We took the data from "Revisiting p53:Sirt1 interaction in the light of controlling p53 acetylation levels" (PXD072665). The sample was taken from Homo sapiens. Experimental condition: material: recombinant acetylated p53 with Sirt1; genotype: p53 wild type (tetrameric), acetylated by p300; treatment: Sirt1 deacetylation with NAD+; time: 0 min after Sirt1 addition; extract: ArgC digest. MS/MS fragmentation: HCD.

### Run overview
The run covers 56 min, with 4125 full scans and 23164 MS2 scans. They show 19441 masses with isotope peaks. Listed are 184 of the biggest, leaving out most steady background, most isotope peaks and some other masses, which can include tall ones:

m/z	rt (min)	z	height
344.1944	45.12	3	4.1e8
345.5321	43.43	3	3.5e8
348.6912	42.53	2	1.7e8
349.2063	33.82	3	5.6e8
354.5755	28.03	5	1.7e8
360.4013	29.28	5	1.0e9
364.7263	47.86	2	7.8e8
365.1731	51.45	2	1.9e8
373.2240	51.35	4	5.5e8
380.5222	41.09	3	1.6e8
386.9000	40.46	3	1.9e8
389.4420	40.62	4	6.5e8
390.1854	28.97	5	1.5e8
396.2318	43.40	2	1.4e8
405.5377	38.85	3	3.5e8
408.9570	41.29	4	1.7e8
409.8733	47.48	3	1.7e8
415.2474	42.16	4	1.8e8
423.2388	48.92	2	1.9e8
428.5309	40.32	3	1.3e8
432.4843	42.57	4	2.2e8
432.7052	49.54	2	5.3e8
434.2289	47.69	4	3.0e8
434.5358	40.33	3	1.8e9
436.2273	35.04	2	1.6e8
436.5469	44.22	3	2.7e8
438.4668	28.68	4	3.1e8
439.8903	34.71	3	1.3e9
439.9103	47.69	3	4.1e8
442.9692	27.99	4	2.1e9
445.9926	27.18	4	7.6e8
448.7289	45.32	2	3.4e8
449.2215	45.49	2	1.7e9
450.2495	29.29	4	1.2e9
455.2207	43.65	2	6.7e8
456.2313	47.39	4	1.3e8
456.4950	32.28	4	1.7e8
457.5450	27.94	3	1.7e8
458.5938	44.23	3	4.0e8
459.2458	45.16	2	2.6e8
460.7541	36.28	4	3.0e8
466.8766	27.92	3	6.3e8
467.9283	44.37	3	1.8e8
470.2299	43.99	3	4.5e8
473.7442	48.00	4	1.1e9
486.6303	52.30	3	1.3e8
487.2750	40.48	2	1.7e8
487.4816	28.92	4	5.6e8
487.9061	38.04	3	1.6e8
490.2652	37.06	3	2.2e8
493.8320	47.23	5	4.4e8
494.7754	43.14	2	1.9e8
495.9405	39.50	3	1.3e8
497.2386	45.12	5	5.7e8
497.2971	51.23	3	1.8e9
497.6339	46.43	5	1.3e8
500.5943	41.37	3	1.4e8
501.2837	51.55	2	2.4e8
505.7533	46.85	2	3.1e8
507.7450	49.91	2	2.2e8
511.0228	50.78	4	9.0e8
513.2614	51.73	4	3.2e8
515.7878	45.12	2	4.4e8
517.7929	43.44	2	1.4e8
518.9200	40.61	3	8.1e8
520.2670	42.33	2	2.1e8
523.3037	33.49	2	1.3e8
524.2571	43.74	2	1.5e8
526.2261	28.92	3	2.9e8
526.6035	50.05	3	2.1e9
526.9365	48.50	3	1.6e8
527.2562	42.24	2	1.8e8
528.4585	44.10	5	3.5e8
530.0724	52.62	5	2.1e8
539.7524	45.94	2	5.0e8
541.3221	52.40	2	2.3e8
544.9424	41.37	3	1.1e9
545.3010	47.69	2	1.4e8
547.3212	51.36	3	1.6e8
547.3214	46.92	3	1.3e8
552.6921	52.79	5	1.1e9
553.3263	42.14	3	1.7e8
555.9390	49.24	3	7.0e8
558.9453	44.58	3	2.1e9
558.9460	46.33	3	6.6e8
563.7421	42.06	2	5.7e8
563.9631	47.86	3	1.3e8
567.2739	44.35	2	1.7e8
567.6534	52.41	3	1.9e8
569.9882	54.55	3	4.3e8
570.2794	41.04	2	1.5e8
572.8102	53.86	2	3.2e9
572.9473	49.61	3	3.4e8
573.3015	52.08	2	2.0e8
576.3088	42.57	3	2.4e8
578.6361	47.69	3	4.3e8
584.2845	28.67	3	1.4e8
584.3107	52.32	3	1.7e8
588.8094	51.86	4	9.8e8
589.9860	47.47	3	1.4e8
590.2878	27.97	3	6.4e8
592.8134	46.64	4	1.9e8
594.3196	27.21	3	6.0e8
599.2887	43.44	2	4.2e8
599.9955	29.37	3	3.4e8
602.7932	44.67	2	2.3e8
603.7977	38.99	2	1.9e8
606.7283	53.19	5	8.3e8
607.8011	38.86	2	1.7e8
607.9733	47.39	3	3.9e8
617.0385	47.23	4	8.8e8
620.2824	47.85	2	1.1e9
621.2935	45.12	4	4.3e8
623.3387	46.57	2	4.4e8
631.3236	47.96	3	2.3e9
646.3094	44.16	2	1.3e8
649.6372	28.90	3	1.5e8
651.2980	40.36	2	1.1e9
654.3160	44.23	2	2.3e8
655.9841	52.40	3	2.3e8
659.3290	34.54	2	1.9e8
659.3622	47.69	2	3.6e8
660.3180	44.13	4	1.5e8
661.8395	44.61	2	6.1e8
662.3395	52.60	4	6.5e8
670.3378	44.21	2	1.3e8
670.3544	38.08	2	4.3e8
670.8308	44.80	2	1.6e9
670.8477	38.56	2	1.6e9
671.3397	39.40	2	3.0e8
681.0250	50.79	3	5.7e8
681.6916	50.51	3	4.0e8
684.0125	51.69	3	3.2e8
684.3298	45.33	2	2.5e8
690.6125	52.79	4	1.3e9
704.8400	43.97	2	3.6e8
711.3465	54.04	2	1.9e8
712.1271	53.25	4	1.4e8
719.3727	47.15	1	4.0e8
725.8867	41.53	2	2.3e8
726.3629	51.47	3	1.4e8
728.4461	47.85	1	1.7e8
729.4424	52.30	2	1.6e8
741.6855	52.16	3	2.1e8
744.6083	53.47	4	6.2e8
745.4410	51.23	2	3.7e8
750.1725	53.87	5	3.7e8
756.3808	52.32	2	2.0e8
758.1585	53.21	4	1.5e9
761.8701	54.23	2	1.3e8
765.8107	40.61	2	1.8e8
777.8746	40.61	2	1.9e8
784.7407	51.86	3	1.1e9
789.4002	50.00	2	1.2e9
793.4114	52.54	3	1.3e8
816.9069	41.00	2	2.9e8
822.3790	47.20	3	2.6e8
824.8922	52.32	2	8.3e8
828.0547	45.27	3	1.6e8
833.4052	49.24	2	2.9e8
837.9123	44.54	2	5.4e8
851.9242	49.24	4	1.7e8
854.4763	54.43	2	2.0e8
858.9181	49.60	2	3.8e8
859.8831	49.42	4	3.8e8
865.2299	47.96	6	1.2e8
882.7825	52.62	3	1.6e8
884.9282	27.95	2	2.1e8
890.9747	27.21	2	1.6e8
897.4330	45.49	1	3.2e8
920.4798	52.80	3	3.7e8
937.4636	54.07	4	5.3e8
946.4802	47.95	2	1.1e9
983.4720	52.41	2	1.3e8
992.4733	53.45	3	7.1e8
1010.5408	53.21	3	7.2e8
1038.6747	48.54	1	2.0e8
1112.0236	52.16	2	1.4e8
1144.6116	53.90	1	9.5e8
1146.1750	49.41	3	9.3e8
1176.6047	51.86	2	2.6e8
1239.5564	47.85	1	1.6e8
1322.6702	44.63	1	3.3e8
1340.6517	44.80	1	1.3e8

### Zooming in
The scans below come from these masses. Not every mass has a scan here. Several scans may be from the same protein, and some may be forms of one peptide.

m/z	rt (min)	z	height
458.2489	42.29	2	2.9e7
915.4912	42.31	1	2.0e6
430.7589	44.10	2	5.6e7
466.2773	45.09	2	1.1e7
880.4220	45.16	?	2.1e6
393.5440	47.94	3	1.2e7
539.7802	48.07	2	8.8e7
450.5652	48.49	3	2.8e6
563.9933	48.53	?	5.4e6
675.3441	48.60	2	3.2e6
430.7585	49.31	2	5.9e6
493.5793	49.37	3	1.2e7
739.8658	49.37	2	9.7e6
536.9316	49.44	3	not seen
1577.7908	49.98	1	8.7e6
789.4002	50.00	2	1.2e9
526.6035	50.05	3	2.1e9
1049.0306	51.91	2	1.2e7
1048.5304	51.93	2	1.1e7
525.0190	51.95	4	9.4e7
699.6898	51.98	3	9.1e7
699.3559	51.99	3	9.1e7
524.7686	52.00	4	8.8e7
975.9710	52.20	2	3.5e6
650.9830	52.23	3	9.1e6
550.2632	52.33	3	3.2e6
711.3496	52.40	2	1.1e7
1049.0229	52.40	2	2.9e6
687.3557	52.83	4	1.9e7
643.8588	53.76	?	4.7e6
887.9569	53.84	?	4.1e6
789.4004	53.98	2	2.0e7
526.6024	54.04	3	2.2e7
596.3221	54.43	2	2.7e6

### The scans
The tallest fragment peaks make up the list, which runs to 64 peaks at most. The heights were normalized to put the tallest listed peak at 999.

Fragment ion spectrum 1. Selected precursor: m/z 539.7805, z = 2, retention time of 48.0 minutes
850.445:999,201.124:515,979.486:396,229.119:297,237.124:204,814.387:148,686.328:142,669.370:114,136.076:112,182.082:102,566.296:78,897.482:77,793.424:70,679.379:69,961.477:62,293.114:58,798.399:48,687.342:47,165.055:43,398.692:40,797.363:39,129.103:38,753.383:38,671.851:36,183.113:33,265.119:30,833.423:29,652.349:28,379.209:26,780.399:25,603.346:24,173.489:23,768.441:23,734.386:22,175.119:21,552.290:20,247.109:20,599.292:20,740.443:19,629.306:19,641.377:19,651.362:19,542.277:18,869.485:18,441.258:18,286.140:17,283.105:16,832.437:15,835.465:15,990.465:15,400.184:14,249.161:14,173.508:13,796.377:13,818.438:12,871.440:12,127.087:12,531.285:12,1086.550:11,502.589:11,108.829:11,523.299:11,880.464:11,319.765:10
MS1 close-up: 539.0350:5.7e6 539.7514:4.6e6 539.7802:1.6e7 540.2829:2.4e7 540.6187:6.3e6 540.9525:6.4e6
Peak labels: 136.076 is imm. Y; 182.082 is y1; 201.124 is a2; 229.119 is b2; 286.140 is b3; 293.114 is y2-H2O; 400.184 is b4; 441.258 is int(GNLR); 566.296 is y4; 641.377 is a6; 651.362 is b6-H2O; 652.349 is b6-NH3; 669.370 is b6; 679.379 is y5; 740.443 is a7; 768.441 is b7; 793.424 is y6; 832.437 is y7-H2O; 833.423 is y7-NH3; 850.445 is y7; 869.485 is a8; 897.482 is b8; 961.477 is y8-H2O; 979.486 is y8
Suggested sequence: VEGNLRVEY - confident
From: Cellular tumor antigen p53 (TP53, P04637)

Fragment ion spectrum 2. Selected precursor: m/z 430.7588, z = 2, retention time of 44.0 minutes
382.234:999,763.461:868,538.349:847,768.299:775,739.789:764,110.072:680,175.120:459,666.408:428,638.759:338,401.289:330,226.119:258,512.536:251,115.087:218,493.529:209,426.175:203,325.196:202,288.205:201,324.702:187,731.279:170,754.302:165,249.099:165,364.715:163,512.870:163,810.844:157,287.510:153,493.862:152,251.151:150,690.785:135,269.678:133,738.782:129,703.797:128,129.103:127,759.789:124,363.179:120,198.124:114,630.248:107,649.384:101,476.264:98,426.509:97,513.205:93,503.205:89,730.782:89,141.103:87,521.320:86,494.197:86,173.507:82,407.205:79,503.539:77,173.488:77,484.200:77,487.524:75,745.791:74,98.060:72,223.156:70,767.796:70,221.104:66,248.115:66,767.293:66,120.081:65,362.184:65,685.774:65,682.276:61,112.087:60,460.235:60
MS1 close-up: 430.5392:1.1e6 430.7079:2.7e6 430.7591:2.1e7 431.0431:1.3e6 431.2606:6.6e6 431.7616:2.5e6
Peak labels: 110.072 is imm. H; 112.087 is imm. R-NH3; 175.120 is y1; 198.124 is int(PQ-CO); 223.156 is int(HL-CO); 226.119 is int(PQ); 251.151 is int(HL); 269.678 is y4 2+; 288.205 is y2; 325.196 is y5-NH3 2+; 363.179 is int(PQH); 382.234 is y6 2+; 401.289 is y3; 460.235 is b4; 476.264 is int(PQHL); 521.320 is y4-NH3; 538.349 is y4; 649.384 is y5-NH3; 666.408 is y5; 763.461 is y6
Suggested sequence: PPQHLIR - confident
From: Cellular tumor antigen p53 (TP53, P04637)

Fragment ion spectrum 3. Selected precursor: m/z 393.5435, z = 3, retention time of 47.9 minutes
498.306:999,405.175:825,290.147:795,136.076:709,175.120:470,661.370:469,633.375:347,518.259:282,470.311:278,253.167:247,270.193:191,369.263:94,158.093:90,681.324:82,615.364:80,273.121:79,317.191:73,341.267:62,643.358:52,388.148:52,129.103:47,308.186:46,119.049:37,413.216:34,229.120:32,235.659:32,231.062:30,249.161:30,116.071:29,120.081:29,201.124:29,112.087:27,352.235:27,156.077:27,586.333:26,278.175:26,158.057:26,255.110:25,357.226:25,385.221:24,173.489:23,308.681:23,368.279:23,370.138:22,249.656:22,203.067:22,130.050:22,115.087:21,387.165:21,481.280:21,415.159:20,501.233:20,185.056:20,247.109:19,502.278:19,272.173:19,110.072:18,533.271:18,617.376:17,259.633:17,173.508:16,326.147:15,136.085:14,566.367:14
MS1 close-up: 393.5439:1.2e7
Peak labels: 112.087 is imm. R-NH3; 136.076 is imm. Y; 158.093 is y1-NH3; 175.120 is y1; 201.124 is int(VE-CO); 203.067 is int(DD-CO); 229.120 is int(VE); 231.062 is int(DD); 249.656 is b4 2+; 253.167 is b2-NH3; 259.633 is y4 2+; 270.193 is b2; 273.121 is y2-NH3; 290.147 is y2; 341.267 is a3; 352.235 is b3-NH3; 369.263 is b3; 385.221 is int(RVE); 387.165 is y3-H2O; 388.148 is y3-NH3; 405.175 is y3; 470.311 is a4; 481.280 is b4-NH3; 498.306 is b4; 501.233 is y4-NH3; 518.259 is y4; 533.271 is y8 2+; 633.375 is a5; 643.358 is b5-H2O; 661.370 is b5; 681.324 is y5
Suggested sequence: LRVEYLDDR - confident
From: Cellular tumor antigen p53 (TP53, P04637)

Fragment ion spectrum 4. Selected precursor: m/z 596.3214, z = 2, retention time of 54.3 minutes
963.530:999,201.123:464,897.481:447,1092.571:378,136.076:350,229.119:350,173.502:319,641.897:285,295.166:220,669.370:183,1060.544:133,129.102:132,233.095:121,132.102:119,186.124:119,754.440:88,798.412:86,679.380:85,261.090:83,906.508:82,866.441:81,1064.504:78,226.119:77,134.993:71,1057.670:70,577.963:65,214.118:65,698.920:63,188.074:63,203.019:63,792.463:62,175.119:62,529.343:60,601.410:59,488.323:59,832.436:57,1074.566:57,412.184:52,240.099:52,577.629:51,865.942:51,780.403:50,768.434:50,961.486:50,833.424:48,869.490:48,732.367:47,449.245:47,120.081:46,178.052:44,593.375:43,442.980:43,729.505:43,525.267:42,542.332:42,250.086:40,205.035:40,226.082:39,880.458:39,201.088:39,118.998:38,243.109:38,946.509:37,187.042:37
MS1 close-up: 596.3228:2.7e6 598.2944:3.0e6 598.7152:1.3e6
Against scan 1, this peptide measures about 113.08 Da heavier. Recurring here: that scan's b2, b6, b7 and b8. Moved by the same mass: scan 1's y1 to 295.166 (y2 here), y4 to 679.380 (y5 here), y5 to 792.463 (y6 here), y6 to 906.508 (y7 here), y7 to 963.530 (y8 here).
Peak labels: 132.102 is y1; 136.076 is imm. Y; 201.123 is a2; 229.119 is b2; 295.166 is y2; 449.245 is b8 2+; 669.370 is b6; 679.380 is y5; 768.434 is b7; 792.463 is y6; 869.490 is a8; 880.458 is b8-NH3; 897.481 is b8; 906.508 is y7; 946.509 is y8-NH3; 963.530 is y8; 1060.544 is b9; 1074.566 is y9-H2O; 1092.571 is y9
Suggested sequence: VEGNLRVEYL - confident
From: Cellular tumor antigen p53 (TP53, P04637)

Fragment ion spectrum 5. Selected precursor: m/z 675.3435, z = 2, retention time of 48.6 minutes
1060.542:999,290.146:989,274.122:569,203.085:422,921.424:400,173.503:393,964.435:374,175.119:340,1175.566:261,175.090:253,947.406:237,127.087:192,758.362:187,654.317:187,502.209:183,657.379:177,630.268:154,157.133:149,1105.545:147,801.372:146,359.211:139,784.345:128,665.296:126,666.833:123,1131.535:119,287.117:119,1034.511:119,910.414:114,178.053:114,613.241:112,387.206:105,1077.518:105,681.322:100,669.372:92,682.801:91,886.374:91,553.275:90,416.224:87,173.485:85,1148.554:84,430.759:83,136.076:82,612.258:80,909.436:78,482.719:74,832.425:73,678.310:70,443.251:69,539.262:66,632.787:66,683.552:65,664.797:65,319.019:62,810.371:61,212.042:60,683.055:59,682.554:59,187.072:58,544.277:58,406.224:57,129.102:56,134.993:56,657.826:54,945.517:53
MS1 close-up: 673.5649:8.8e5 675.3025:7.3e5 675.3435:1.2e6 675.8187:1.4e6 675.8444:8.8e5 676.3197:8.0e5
Relative to scan 3, this peptide measures about 171.06 Da heavier. The peaks in common include scan 3's y1, y2 and y5. Shifted by that mass: that scan's b4 to 669.372 (b6 here), b5 to 832.425 (b7 here).
Peak labels: 136.076 is imm. Y; 175.119 is y1; 290.146 is y2; 666.833 is parent-NH3 2+; 669.372 is b6; 681.322 is y5; 810.371 is y6; 832.425 is b7; 909.436 is y7; 945.517 is b8; 1060.542 is b9; 1175.566 is b10
Suggested sequence: GNLRVEYLDDR - confident
From: Cellular tumor antigen p53 (TP53, P04637)

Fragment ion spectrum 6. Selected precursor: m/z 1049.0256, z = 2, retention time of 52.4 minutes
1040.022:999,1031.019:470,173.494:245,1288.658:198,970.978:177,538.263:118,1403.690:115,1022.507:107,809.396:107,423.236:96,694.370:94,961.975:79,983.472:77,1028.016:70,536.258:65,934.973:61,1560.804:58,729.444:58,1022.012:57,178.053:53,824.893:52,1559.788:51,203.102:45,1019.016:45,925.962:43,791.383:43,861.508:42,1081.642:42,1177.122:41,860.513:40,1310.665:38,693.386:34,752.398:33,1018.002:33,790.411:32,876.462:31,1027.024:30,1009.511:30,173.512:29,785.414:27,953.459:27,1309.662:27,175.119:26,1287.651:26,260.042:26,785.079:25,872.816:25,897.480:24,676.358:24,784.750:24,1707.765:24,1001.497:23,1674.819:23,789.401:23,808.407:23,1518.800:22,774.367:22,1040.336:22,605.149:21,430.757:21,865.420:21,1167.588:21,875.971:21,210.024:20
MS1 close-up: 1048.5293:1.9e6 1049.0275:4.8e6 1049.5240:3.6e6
Peak labels: 175.119 is y1; 423.236 is y3; 538.263 is y4; 676.358 is y5-H2O; 694.370 is y5; 791.383 is y6-H2O; 809.396 is y6; 897.480 is b8; 925.962 is y15-H2O 2+; 934.973 is y15 2+; 953.459 is b16-NH3 2+; 961.975 is b16 2+; 1040.022 is parent-H2O 2+; 1288.658 is b11; 1403.690 is b12; 1559.788 is b13; 1560.804 is b13 13C; 1674.819 is b14
Suggested sequence: VEGNLRVEYLDDRN(deam)TFR - likely
From: Cellular tumor antigen p53 (TP53, P04637), if the peptide is right

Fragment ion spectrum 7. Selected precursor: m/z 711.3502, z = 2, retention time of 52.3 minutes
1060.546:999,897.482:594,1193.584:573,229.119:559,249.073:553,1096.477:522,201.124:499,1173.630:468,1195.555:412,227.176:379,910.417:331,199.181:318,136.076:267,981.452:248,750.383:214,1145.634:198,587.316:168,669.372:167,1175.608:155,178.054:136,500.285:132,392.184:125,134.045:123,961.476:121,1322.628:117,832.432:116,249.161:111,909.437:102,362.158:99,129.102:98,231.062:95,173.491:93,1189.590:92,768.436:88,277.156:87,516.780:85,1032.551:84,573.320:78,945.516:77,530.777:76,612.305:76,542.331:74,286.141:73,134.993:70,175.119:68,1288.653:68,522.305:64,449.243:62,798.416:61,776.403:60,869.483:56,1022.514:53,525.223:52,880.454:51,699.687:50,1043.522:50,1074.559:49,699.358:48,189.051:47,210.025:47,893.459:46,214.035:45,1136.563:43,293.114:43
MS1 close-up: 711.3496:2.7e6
Compared with scan 4, this peptide measures about 230.06 Da heavier. Shared peaks include scan 4's b2, b6, b7, b8, b8 2+ and b9. Moved by the same mass: that scan's y1 to 362.158 (y3 here), y2 to 525.223 (y4 here), y5 to 909.437 (y7 here), y6 to 1022.514 (y8 here), y7 to 1136.563 (y9 here).
Peak labels: 134.045 is y1; 136.076 is imm. Y; 201.124 is a2; 229.119 is b2; 231.062 is y2-H2O; 249.073 is y2; 249.161 is int(YL-CO); 277.156 is int(YL); 286.141 is b3; 293.114 is int(EY); 362.158 is y3; 392.184 is int(VEY); 449.243 is b8 2+; 525.223 is y4; 530.777 is b9 2+; 587.316 is b10 2+; 669.372 is b6; 768.436 is b7; 869.483 is a8; 880.454 is b8-NH3; 897.482 is b8; 909.437 is y7; 1022.514 is y8; 1032.551 is a9; 1043.522 is b9-NH3; 1060.546 is b9; 1136.563 is y9; 1145.634 is a10; 1173.630 is b10; 1193.584 is y10; 1288.653 is b11; 1322.628 is y11
Suggested sequence: VEGNLRVEYLDD - confident
From: Cellular tumor antigen p53 (TP53, P04637)

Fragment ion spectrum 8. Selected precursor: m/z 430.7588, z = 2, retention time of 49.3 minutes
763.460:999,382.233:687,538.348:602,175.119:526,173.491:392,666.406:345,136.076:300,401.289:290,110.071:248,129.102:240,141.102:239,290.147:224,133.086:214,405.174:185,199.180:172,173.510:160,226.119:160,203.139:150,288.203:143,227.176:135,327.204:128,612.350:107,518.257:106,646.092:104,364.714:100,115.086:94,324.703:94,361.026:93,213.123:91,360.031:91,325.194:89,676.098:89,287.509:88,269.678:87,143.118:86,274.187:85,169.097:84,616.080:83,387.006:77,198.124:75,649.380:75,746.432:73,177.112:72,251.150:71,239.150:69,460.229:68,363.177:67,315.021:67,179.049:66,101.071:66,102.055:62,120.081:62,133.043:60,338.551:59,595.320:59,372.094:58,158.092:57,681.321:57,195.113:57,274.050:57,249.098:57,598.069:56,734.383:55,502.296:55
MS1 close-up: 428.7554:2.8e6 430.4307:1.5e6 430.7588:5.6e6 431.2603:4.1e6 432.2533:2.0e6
Same precursor as scan 2, but 5 min later. The peaks in common include scan 2's y1, y2, y3, y4, y4 2+, y5, y6 and y6 2+.
Peak labels: 101.071 is imm. Q; 110.071 is imm. H; 158.092 is y1-NH3; 175.119 is y1; 195.113 is b2; 198.124 is int(PQ-CO); 199.180 is int(LI-CO); 226.119 is int(PQ); 227.176 is int(LI); 251.150 is int(HL); 269.678 is y4 2+; 288.203 is y2; 325.194 is y5-NH3 2+; 363.177 is int(PQH); 382.233 is y6 2+; 401.289 is y3; 460.229 is b4; 538.348 is y4; 649.380 is y5-NH3; 666.406 is y5; 746.432 is y6-NH3; 763.460 is y6
Suggested sequence: PPQHLIR - confident
From: Cellular tumor antigen p53 (TP53, P04637)

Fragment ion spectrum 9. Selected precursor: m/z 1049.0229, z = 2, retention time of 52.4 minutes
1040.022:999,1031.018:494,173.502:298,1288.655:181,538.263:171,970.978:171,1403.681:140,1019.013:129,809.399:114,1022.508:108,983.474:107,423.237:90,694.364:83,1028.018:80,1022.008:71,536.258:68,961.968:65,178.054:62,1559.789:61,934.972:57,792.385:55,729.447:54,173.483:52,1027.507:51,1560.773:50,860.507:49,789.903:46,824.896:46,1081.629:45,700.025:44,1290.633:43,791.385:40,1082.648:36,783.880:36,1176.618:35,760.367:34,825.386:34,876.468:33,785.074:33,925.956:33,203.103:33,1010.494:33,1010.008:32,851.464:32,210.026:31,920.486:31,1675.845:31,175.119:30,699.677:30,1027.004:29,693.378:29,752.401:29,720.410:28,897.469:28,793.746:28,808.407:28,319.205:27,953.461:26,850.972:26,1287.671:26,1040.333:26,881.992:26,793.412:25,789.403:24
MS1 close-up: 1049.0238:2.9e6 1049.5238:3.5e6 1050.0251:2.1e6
Peak labels: 175.119 is y1; 423.237 is y3; 538.263 is y4; 694.364 is y5; 783.880 is y12-H2O 2+; 791.385 is y6-H2O; 809.399 is y6; 925.956 is y15-H2O 2+; 934.972 is y15 2+; 953.461 is b16-NH3 2+; 961.968 is b16 2+; 1040.022 is parent-H2O 2+; 1288.655 is b11; 1403.681 is b12; 1559.789 is b13
Suggested sequence: VEGNLRVEYLDDRN(deam)TFR - probable
From: Cellular tumor antigen p53 (TP53, P04637)

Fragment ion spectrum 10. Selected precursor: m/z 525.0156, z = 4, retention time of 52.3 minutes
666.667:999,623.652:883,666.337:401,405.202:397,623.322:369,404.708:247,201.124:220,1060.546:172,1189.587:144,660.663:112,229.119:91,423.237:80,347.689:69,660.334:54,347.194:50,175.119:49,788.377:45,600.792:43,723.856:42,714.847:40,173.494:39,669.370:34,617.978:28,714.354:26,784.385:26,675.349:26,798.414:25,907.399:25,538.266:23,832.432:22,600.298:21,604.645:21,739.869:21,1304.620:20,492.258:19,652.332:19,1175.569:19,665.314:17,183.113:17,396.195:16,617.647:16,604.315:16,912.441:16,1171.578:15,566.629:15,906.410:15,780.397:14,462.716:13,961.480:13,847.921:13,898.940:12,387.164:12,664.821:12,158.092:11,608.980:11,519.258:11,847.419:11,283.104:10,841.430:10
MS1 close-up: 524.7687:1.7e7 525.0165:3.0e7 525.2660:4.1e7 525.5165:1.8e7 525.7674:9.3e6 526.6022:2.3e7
Same neutral mass as scan 9, in a different charge state and at about the same time. Shared peaks include scan 9's y1, y3 and y4.
Peak labels: 158.092 is y1-NH3; 175.119 is y1; 201.124 is a2; 229.119 is b2; 347.689 is y5 2+; 387.164 is int(DDR); 396.195 is y6-H2O 2+; 405.202 is y6 2+; 423.237 is y3; 462.716 is y7 2+; 519.258 is y8 2+; 538.266 is y4; 566.629 is y13 3+; 600.792 is y9 2+; 604.645 is y14 3+; 623.652 is y15 3+; 665.314 is y10 2+; 666.667 is y16 3+; 669.370 is b6; 714.847 is y11 2+; 780.397 is b13 2+; 784.385 is y12-NH3 2+; 906.410 is y7-H2O; 907.399 is y7-NH3; 1060.546 is b9
Suggested sequence: VEGNLRVEYLDDRN(deam)TFR - confident
From: Cellular tumor antigen p53 (TP53, P04637)

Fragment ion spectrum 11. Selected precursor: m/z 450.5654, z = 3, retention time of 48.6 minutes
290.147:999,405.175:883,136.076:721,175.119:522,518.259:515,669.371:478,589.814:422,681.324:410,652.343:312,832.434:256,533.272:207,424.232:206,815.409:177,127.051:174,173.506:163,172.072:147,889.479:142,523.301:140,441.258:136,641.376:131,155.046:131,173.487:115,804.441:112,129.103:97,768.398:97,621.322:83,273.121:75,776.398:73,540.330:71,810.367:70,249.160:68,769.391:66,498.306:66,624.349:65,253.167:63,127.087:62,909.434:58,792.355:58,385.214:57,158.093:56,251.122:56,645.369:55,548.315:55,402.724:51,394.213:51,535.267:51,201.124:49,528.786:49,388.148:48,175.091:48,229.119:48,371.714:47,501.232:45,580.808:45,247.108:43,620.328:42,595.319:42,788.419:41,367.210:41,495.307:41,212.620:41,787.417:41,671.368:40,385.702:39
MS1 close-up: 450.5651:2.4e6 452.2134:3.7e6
Same neutral mass as scan 5, in a different charge state and at about the same time. Recurring here: that scan's b6, b7, y1, y2, y5, y6 and y7.
Peak labels: 136.076 is imm. Y; 155.046 is b2-NH3; 158.093 is y1-NH3; 172.072 is b2; 175.119 is y1; 201.124 is int(VE-CO); 212.620 is b4-NH3 2+; 229.119 is int(VE); 251.122 is y4-NH3 2+; 273.121 is y2-NH3; 290.147 is y2; 388.148 is y3-NH3; 405.175 is y3; 424.232 is b4-NH3; 441.258 is b4; 498.306 is int(LRVE); 501.232 is y4-NH3; 518.259 is y4; 523.301 is b5-NH3; 533.272 is y8 2+; 540.330 is b5; 580.808 is y9-H2O 2+; 589.814 is y9 2+; 641.376 is a6; 652.343 is b6-NH3; 669.371 is b6; 681.324 is y5; 792.355 is y6-H2O; 804.441 is a7; 810.367 is y6; 815.409 is b7-NH3; 832.434 is b7; 909.434 is y7
Suggested sequence: GNLRVEYLDDR - confident
From: Cellular tumor antigen p53 (TP53, P04637)

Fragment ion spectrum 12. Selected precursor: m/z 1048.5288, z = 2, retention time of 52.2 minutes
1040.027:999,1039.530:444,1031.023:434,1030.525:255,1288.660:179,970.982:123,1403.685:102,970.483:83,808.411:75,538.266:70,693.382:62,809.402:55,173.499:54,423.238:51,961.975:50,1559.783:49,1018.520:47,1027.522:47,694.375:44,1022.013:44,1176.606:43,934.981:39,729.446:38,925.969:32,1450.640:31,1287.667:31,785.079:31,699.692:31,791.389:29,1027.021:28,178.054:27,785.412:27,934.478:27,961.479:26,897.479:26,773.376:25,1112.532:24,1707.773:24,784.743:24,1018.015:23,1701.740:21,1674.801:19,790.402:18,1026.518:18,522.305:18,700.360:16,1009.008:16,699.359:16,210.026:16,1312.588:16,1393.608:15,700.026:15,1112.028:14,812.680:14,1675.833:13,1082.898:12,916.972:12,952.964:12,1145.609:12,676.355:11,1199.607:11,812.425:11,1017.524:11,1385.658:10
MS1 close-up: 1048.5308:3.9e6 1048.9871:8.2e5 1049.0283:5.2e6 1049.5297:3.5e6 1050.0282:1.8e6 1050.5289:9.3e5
Compared with scan 9, this peptide measures about 0.99 Da lighter. Shared peaks include that scan's b11, b12, b13 and y3. Moved by the same mass, divided by the ion's charge: scan 9's b16 2+ to 961.479, y5 to 693.382, y6 to 808.411, y15 2+ to 934.478.
Peak labels: 423.238 is y3; 676.355 is y5-NH3; 693.382 is y5; 790.402 is y6-H2O; 791.389 is y6-NH3; 808.411 is y6; 897.479 is b8; 925.969 is y15-NH3 2+; 934.478 is y15 2+; 934.981 is y15 2+ 13C; 952.964 is b16-NH3 2+; 961.479 is b16 2+; 961.975 is b16 2+ 13C; 1018.520 is y8-H2O; 1039.530 is parent-H2O 2+; 1040.027 is parent-NH3 2+; 1288.660 is b11; 1403.685 is b12; 1559.783 is b13
Suggested sequence: VEGNLRVEYLDDRNTFR - probable
From: Cellular tumor antigen p53 (TP53, P04637)

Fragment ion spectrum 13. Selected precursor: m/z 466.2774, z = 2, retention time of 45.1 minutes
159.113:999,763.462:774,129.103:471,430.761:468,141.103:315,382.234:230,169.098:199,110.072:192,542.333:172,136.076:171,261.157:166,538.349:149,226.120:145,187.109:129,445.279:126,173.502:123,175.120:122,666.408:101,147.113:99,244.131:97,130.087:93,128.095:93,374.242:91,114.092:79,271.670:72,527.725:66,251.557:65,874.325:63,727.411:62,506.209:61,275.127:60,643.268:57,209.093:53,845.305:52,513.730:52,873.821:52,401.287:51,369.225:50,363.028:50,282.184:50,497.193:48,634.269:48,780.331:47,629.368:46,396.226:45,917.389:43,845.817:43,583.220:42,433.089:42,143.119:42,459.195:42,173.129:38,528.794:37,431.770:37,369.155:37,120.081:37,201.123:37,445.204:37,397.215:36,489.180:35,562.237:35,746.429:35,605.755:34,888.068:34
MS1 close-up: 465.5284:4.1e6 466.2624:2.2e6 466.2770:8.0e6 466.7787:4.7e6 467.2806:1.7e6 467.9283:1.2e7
Relative to scan 2, the neutral mass is about 71.04 Da heavier. The peaks in common include scan 2's y1, y3, y4, y5, y6 and y6 2+.
Peak labels: 110.072 is imm. H; 141.103 is a2; 169.098 is b2; 175.120 is y1; 382.234 is y6 2+; 401.287 is y3; 430.761 is y7 2+; 538.349 is y4; 666.408 is y5; 746.429 is y6-NH3; 763.462 is y6
Suggested sequence: APPQHLIR - confident
From: Cellular tumor antigen p53 (TP53, P04637)

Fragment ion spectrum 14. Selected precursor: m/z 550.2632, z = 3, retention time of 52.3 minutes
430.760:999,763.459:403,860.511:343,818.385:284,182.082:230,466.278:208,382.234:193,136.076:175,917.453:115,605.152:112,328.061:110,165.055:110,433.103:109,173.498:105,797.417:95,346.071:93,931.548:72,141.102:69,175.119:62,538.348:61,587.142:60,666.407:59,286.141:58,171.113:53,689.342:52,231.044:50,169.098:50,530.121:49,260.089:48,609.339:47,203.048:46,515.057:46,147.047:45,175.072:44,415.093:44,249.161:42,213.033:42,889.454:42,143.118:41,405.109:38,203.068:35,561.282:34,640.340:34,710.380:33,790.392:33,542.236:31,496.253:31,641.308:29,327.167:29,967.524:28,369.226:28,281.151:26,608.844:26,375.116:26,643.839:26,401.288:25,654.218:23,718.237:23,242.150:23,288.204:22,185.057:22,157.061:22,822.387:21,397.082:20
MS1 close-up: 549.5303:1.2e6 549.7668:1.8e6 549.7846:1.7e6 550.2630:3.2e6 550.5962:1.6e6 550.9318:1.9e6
Compared with scan 13, the neutral mass is about 717.23 Da heavier. Shared peaks include scan 13's y1, y3, y4, y5, y6, y6 2+ and y7 2+.
Peak labels: 141.102 is int(AP-CO); 143.118 is int(GL-CO); 169.098 is int(AP); 171.113 is int(GL); 175.072 is int(SD-CO); 175.119 is y1; 185.057 is int(SD-H2O); 203.048 is a2; 203.068 is int(SD); 213.033 is b2-H2O; 231.044 is b2; 242.150 is int(GLA); 260.089 is int(SDG); 286.141 is int(DGL); 288.204 is y2; 328.061 is b3-H2O; 346.071 is b3; 375.116 is int(DSDG); 382.234 is y6 2+; 401.288 is y3; 405.109 is a4; 415.093 is b4-H2O; 430.760 is y7 2+; 433.103 is b4; 466.278 is y8 2+; 530.121 is b5-H2O; 538.348 is y4; 587.142 is b6-H2O; 605.152 is b6; 608.844 is y11 2+; 666.407 is y5; 718.237 is b7; 763.459 is y6; 860.511 is y7; 931.548 is y8
Suggested sequence: C(pyrocam)SDSDGLAPPQHLIR - likely
From: Cellular tumor antigen p53 (TP53, P04637), if the peptide is right

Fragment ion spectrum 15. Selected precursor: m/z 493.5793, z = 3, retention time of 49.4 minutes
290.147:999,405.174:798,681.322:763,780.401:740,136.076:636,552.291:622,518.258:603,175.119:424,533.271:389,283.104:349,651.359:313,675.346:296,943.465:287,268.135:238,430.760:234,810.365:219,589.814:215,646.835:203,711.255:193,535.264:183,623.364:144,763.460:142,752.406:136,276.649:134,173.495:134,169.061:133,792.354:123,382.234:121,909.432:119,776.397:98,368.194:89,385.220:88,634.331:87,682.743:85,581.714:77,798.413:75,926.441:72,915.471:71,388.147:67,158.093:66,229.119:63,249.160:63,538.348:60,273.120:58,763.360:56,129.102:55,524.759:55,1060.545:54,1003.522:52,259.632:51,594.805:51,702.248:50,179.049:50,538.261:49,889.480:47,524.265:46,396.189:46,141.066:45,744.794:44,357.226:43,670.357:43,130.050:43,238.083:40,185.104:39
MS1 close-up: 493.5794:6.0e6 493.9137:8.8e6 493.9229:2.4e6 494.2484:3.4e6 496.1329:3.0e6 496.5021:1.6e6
Relative to scan 11, the neutral mass is about 129.04 Da heavier. The peaks in common include scan 11's y2, y3, y4, y5, y6, y7, y8 2+ and y9 2+. Shifted by that mass: that scan's b6 to 798.413 (b7 here).
Peak labels: 136.076 is imm. Y; 158.093 is y1-NH3; 169.061 is b2-H2O; 175.119 is y1; 229.119 is int(VE); 259.632 is y4 2+; 273.120 is a3; 276.649 is b5-H2O 2+; 283.104 is b3-H2O; 290.147 is y2; 385.220 is int(RVE); 388.147 is y3-NH3; 396.189 is b4-H2O; 405.174 is y3; 518.258 is y4; 524.265 is y8-H2O 2+; 524.759 is y8-NH3 2+; 533.271 is y8 2+; 552.291 is b5-H2O; 589.814 is y9 2+; 646.835 is y10 2+; 651.359 is b6-H2O; 675.346 is y11 2+; 681.322 is y5; 780.401 is b7-H2O; 792.354 is y6-H2O; 798.413 is b7; 810.365 is y6; 909.432 is y7; 943.465 is b8-H2O
Suggested sequence: EGNLRVEYLDDR - confident
From: Cellular tumor antigen p53 (TP53, P04637)

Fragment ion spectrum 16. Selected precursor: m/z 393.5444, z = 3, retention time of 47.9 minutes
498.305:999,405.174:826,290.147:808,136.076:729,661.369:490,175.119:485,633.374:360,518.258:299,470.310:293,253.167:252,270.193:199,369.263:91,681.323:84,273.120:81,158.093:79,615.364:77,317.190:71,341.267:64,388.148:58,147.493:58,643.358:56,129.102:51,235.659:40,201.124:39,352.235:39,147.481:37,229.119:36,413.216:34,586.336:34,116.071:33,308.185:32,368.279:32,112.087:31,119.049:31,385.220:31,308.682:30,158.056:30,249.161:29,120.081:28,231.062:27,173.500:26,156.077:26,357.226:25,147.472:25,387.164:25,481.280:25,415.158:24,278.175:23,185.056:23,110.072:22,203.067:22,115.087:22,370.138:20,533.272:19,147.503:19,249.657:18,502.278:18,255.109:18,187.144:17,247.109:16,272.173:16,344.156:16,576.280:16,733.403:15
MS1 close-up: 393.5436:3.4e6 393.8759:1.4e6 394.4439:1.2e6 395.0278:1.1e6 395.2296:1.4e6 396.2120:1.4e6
The same precursor as scan 3 and at about the same time. Shared peaks include that scan's b4 2+, b5, y1, y2, y3, y4, y5 and y8 2+.
Peak labels: 112.087 is imm. R-NH3; 136.076 is imm. Y; 158.093 is y1-NH3; 175.119 is y1; 201.124 is int(VE-CO); 203.067 is int(DD-CO); 229.119 is int(VE); 231.062 is int(DD); 249.657 is b4 2+; 253.167 is b2-NH3; 270.193 is b2; 273.120 is y2-NH3; 290.147 is y2; 341.267 is a3; 352.235 is b3-NH3; 369.263 is b3; 385.220 is int(RVE); 387.164 is y3-H2O; 388.148 is y3-NH3; 405.174 is y3; 470.310 is a4; 481.280 is b4-NH3; 498.305 is b4; 518.258 is y4; 533.272 is y8 2+; 633.374 is a5; 643.358 is b5-H2O; 661.369 is b5; 681.323 is y5
Suggested sequence: LRVEYLDDR - confident
From: Cellular tumor antigen p53 (TP53, P04637)

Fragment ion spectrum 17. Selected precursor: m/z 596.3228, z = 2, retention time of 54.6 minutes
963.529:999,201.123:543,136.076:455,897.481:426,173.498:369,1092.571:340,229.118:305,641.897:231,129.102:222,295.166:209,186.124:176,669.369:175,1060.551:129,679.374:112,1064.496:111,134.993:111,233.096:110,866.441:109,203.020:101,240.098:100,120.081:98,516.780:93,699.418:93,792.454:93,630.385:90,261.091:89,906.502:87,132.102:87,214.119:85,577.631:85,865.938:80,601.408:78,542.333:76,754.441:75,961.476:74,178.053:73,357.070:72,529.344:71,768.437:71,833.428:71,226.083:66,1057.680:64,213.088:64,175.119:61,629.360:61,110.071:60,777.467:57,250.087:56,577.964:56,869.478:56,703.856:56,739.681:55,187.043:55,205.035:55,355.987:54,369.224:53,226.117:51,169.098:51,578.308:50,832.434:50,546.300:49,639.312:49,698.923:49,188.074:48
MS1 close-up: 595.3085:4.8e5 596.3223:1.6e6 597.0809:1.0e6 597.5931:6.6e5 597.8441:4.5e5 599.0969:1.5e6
The same precursor as scan 4 and at about the same time. Recurring here: scan 4's b9, y1, y2, y5, y6, y7, y8 and y9.
Peak labels: 132.102 is y1; 136.076 is imm. Y; 201.123 is a2; 229.118 is b2; 295.166 is y2; 669.369 is b6; 679.374 is y5; 768.437 is b7; 792.454 is y6; 897.481 is b8; 906.502 is y7; 963.529 is y8; 1060.551 is b9; 1092.571 is y9
Suggested sequence: VEGNLRVEYL - confident
From: Cellular tumor antigen p53 (TP53, P04637)

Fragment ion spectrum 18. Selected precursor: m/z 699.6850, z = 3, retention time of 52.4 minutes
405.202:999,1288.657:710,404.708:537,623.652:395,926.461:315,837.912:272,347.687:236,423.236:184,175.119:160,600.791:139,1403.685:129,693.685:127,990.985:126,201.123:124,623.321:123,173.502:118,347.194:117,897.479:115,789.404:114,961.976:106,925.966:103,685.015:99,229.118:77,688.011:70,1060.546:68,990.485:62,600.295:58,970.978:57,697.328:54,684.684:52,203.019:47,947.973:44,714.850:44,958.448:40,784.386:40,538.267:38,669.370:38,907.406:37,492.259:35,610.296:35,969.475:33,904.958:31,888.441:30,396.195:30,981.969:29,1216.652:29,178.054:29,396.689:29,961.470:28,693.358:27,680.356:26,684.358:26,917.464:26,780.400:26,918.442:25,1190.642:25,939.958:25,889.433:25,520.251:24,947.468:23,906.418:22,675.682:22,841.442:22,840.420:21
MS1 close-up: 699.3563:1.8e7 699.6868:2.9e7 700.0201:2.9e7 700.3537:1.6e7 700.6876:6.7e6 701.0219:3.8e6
Same neutral mass as scan 10, at another charge and at about the same time. The peaks in common include scan 10's y1, y3, y4, y5 2+, y6 2+, y9 2+, y11 2+ and y15 3+.
Peak labels: 175.119 is y1; 201.123 is a2; 229.118 is b2; 347.687 is y5 2+; 396.195 is y6-H2O 2+; 396.689 is y6-NH3 2+; 405.202 is y6 2+; 423.236 is y3; 520.251 is y4-H2O; 538.267 is y4; 600.791 is y9 2+; 623.652 is y15 3+; 669.370 is b6; 693.685 is parent-H2O 3+; 714.850 is y11 2+; 780.400 is b13 2+; 784.386 is y12-NH3 2+; 837.912 is b14 2+; 840.420 is y13-H2O 2+; 888.441 is b15 2+; 897.479 is b8; 906.418 is y7-H2O; 907.406 is y7-NH3; 925.966 is y15-H2O 2+; 926.461 is y15-NH3 2+; 961.976 is b16 2+; 990.485 is y16-H2O 2+; 990.985 is y16-NH3 2+; 1060.546 is b9; 1288.657 is b11; 1403.685 is b12
Suggested sequence: VEGNLRVEYLDDRN(deam)TFR - confident
From: Cellular tumor antigen p53 (TP53, P04637)

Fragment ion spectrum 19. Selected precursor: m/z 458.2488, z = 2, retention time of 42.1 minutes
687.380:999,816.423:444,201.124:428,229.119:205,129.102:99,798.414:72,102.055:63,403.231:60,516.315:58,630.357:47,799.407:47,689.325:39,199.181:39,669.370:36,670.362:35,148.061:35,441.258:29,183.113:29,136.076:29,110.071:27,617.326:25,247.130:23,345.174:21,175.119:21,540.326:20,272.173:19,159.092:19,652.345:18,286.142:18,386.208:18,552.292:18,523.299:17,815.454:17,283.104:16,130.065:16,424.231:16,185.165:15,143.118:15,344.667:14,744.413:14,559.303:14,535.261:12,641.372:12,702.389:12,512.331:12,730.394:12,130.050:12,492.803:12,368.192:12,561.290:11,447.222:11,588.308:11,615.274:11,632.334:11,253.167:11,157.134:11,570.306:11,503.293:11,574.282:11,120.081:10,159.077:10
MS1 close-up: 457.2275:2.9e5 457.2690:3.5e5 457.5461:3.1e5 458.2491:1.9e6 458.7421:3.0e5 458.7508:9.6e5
Compared with scan 1, the neutral mass is about 163.06 Da lighter. Shared peaks include that scan's b2, b3 and b6. Shifted by that mass: that scan's y4 to 403.231 (y3 here), y5 to 516.315 (y4 here), y6 to 630.357 (y5 here), y7 to 687.380 (y6 here), y8 to 816.423 (y7 here).
Peak labels: 102.055 is imm. E; 130.050 is y1-H2O; 148.061 is y1; 201.124 is a2; 229.119 is b2; 247.130 is y2; 286.142 is b3; 386.208 is y3-NH3; 403.231 is y3; 441.258 is int(GNLR); 516.315 is y4; 630.357 is y5; 641.372 is a6; 652.345 is b6-NH3; 669.370 is b6; 687.380 is y6; 798.414 is y7-H2O; 816.423 is y7
Suggested sequence: VEGNLRVE - confident
From: Cellular tumor antigen p53 (TP53, P04637)

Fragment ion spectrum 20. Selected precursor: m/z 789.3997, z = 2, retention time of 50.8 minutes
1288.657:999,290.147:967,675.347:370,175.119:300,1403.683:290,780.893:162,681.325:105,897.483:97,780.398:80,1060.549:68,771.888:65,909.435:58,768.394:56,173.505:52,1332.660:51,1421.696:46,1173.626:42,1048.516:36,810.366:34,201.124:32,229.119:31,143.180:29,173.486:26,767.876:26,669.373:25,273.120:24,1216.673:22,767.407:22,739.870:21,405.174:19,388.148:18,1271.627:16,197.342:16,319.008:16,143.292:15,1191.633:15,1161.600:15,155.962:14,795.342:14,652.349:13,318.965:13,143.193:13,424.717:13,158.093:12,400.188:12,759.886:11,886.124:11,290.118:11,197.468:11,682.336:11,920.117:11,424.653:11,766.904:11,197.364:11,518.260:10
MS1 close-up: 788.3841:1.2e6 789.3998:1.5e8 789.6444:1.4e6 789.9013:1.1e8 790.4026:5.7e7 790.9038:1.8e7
Relative to scan 15, this peptide measures about 99.07 Da heavier. Shared peaks include that scan's y1, y2, y3, y4, y5, y6, y7 and y11 2+. Moved by the same mass: scan 15's b7 to 897.483 (b8 here).
Peak labels: 158.093 is y1-NH3; 175.119 is y1; 201.124 is a2; 229.119 is b2; 273.120 is y2-NH3; 290.147 is y2; 388.148 is y3-NH3; 400.188 is b4; 405.174 is y3; 518.260 is y4; 652.349 is b6-NH3; 669.373 is b6; 675.347 is y11 2+; 681.325 is y5; 739.870 is y12 2+; 780.398 is parent-H2O 2+; 780.893 is parent-NH3 2+; 810.366 is y6; 897.483 is b8; 909.435 is y7; 1048.516 is y8-NH3; 1060.549 is b9; 1161.600 is y9-NH3; 1173.626 is b10; 1271.627 is b11-NH3; 1288.657 is b11; 1332.660 is y11-NH3; 1403.683 is b12
Suggested sequence: VEGNLRVEYLDDR - confident
From: Cellular tumor antigen p53 (TP53, P04637)

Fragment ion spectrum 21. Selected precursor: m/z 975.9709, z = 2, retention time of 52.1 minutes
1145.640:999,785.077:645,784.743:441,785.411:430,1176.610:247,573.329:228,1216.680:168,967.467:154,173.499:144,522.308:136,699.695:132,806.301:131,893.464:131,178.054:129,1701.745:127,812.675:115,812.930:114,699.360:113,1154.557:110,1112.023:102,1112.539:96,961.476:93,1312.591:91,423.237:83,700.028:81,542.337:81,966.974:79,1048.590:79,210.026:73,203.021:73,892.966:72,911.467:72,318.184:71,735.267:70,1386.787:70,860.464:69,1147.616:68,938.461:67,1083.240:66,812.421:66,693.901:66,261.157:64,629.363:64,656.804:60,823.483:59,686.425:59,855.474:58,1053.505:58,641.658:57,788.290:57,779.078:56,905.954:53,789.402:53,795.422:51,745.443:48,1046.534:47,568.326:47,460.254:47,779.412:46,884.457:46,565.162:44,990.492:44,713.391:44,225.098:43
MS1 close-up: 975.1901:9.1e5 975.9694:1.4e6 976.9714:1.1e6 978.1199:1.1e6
Peak labels: 460.254 is y4; 565.162 is b5; 573.329 is y5; 686.425 is y6; 693.901 is y13 2+; 735.267 is b7; 788.290 is b8-H2O; 806.301 is b8; 823.483 is y7; 938.461 is b17 2+; 966.974 is parent-H2O 2+; 967.467 is parent-NH3 2+; 1048.590 is y9; 1145.640 is y10; 1216.680 is y11; 1386.787 is y13
Suggested sequence: C(cam)SDSDGLAPPQHLIRVEG - confident
From: Cellular tumor antigen p53 (TP53, P04637)

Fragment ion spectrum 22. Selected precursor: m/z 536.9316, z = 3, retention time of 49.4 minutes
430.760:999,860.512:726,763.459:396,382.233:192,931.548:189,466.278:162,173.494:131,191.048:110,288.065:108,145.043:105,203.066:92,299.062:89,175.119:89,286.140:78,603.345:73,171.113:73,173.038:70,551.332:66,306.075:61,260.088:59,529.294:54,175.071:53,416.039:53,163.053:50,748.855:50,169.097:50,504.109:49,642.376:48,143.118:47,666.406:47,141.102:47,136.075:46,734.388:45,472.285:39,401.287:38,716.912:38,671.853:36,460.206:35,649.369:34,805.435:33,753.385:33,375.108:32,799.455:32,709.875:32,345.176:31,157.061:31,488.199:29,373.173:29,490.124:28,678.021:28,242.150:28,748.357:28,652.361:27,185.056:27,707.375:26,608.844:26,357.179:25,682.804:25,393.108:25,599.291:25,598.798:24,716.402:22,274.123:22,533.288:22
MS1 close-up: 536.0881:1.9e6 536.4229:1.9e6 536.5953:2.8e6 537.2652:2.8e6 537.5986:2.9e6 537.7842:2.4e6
Relative to scan 13, this peptide measures about 677.23 Da heavier. The peaks in common include scan 13's y1, y3, y5, y6, y6 2+ and y7 2+.
Peak labels: 141.102 is int(AP-CO); 143.118 is int(GL-CO); 163.053 is a2; 169.097 is int(AP); 171.113 is int(GL); 173.038 is b2-H2O; 175.071 is int(SD-CO); 175.119 is y1; 185.056 is int(SD-H2O); 191.048 is b2; 203.066 is int(SD); 242.150 is int(GLA); 260.088 is int(SDG); 286.140 is int(DGL); 288.065 is b3-H2O; 306.075 is b3; 357.179 is int(DGLA); 373.173 is int(SDGL); 382.233 is y6 2+; 393.108 is b4; 401.287 is y3; 430.760 is y7 2+; 466.278 is y8 2+; 490.124 is b5-H2O; 551.332 is y10 2+; 608.844 is y11 2+; 652.361 is y12 2+; 666.406 is y5; 709.875 is y13 2+; 753.385 is y14 2+; 763.459 is y6; 860.512 is y7; 931.548 is y8
Suggested sequence: CSDSDGLAPPQHLIR - confident
From: Cellular tumor antigen p53 (TP53, P04637)

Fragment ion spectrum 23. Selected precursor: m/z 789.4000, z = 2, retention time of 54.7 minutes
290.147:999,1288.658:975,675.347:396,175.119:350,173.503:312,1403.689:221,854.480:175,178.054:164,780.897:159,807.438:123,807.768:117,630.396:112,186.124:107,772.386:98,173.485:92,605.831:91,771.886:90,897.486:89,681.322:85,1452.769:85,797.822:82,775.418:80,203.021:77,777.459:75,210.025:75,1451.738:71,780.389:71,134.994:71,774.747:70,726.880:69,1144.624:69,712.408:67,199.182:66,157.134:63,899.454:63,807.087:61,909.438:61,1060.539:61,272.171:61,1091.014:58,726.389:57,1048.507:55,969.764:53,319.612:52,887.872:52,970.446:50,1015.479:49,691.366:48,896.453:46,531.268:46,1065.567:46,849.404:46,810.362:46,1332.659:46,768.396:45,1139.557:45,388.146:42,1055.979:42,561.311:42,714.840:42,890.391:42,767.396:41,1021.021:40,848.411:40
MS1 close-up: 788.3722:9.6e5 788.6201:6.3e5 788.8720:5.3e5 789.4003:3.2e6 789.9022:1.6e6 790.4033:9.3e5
The same precursor as scan 20, but 4 min later. The peaks in common include that scan's b11, b12, y1, y2, y5, y6, y7 and y11 2+.
Peak labels: 175.119 is y1; 290.147 is y2; 388.146 is y3-NH3; 675.347 is y11 2+; 681.322 is y5; 780.389 is parent-H2O 2+; 780.897 is parent-NH3 2+; 810.362 is y6; 897.486 is b8; 909.438 is y7; 1048.507 is y8-NH3; 1060.539 is b9; 1288.658 is b11; 1332.659 is y11-NH3; 1403.689 is b12
Suggested sequence: VEGNLRVEYLDDR - confident
From: Cellular tumor antigen p53 (TP53, P04637)

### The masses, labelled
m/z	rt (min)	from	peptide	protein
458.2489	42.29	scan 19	VEGNLRVE	TP53
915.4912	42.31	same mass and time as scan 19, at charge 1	VEGNLRVE	TP53
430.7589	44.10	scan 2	PPQHLIR	TP53
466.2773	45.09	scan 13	APPQHLIR	TP53
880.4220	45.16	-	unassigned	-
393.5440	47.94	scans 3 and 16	LRVEYLDDR	TP53
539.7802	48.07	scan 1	VEGNLRVEY	TP53
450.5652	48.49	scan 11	GNLRVEYLDDR	TP53
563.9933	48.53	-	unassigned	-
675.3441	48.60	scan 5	GNLRVEYLDDR	TP53
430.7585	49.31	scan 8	PPQHLIR	TP53
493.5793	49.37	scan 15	EGNLRVEYLDDR	TP53
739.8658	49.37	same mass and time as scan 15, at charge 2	EGNLRVEYLDDR	TP53
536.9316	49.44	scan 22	CSDSDGLAPPQHLIR	TP53
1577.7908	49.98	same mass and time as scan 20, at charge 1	VEGNLRVEYLDDR	TP53
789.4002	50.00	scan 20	VEGNLRVEYLDDR	TP53
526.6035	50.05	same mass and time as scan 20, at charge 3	VEGNLRVEYLDDR	TP53
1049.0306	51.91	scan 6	VEGNLRVEYLDDRN(deam)TFR (uncertain)	TP53, if the peptide is right
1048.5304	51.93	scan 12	VEGNLRVEYLDDRNTFR	TP53
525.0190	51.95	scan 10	VEGNLRVEYLDDRN(deam)TFR	TP53
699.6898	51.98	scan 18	VEGNLRVEYLDDRN(deam)TFR	TP53
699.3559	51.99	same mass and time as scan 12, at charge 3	VEGNLRVEYLDDRNTFR	TP53
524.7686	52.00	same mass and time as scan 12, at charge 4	VEGNLRVEYLDDRNTFR	TP53
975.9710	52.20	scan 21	C(cam)SDSDGLAPPQHLIRVEG	TP53
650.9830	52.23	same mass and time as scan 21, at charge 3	C(cam)SDSDGLAPPQHLIRVEG	TP53
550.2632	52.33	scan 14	C(pyrocam)SDSDGLAPPQHLIR (uncertain)	TP53, if the peptide is right
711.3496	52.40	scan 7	VEGNLRVEYLDD	TP53
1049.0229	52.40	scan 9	VEGNLRVEYLDDRN(deam)TFR	TP53
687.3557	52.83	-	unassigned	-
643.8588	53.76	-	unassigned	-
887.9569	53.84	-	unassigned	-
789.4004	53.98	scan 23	VEGNLRVEYLDDR	TP53
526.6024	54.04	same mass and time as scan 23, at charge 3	VEGNLRVEYLDDR	TP53
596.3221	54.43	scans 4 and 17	VEGNLRVEYL	TP53

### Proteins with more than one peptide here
- Scans 1, 2, 3, 4, 5, 7, 8, 9, 10, 11, 12, 13, 15, 16, 17, 18, 19, 20, 21, 22 and 23: 13 peptides of Cellular tumor antigen p53 (TP53, P04637). These scans cover residues 182-213 of its 393 residues. Scans 6 and 14 may belong here too.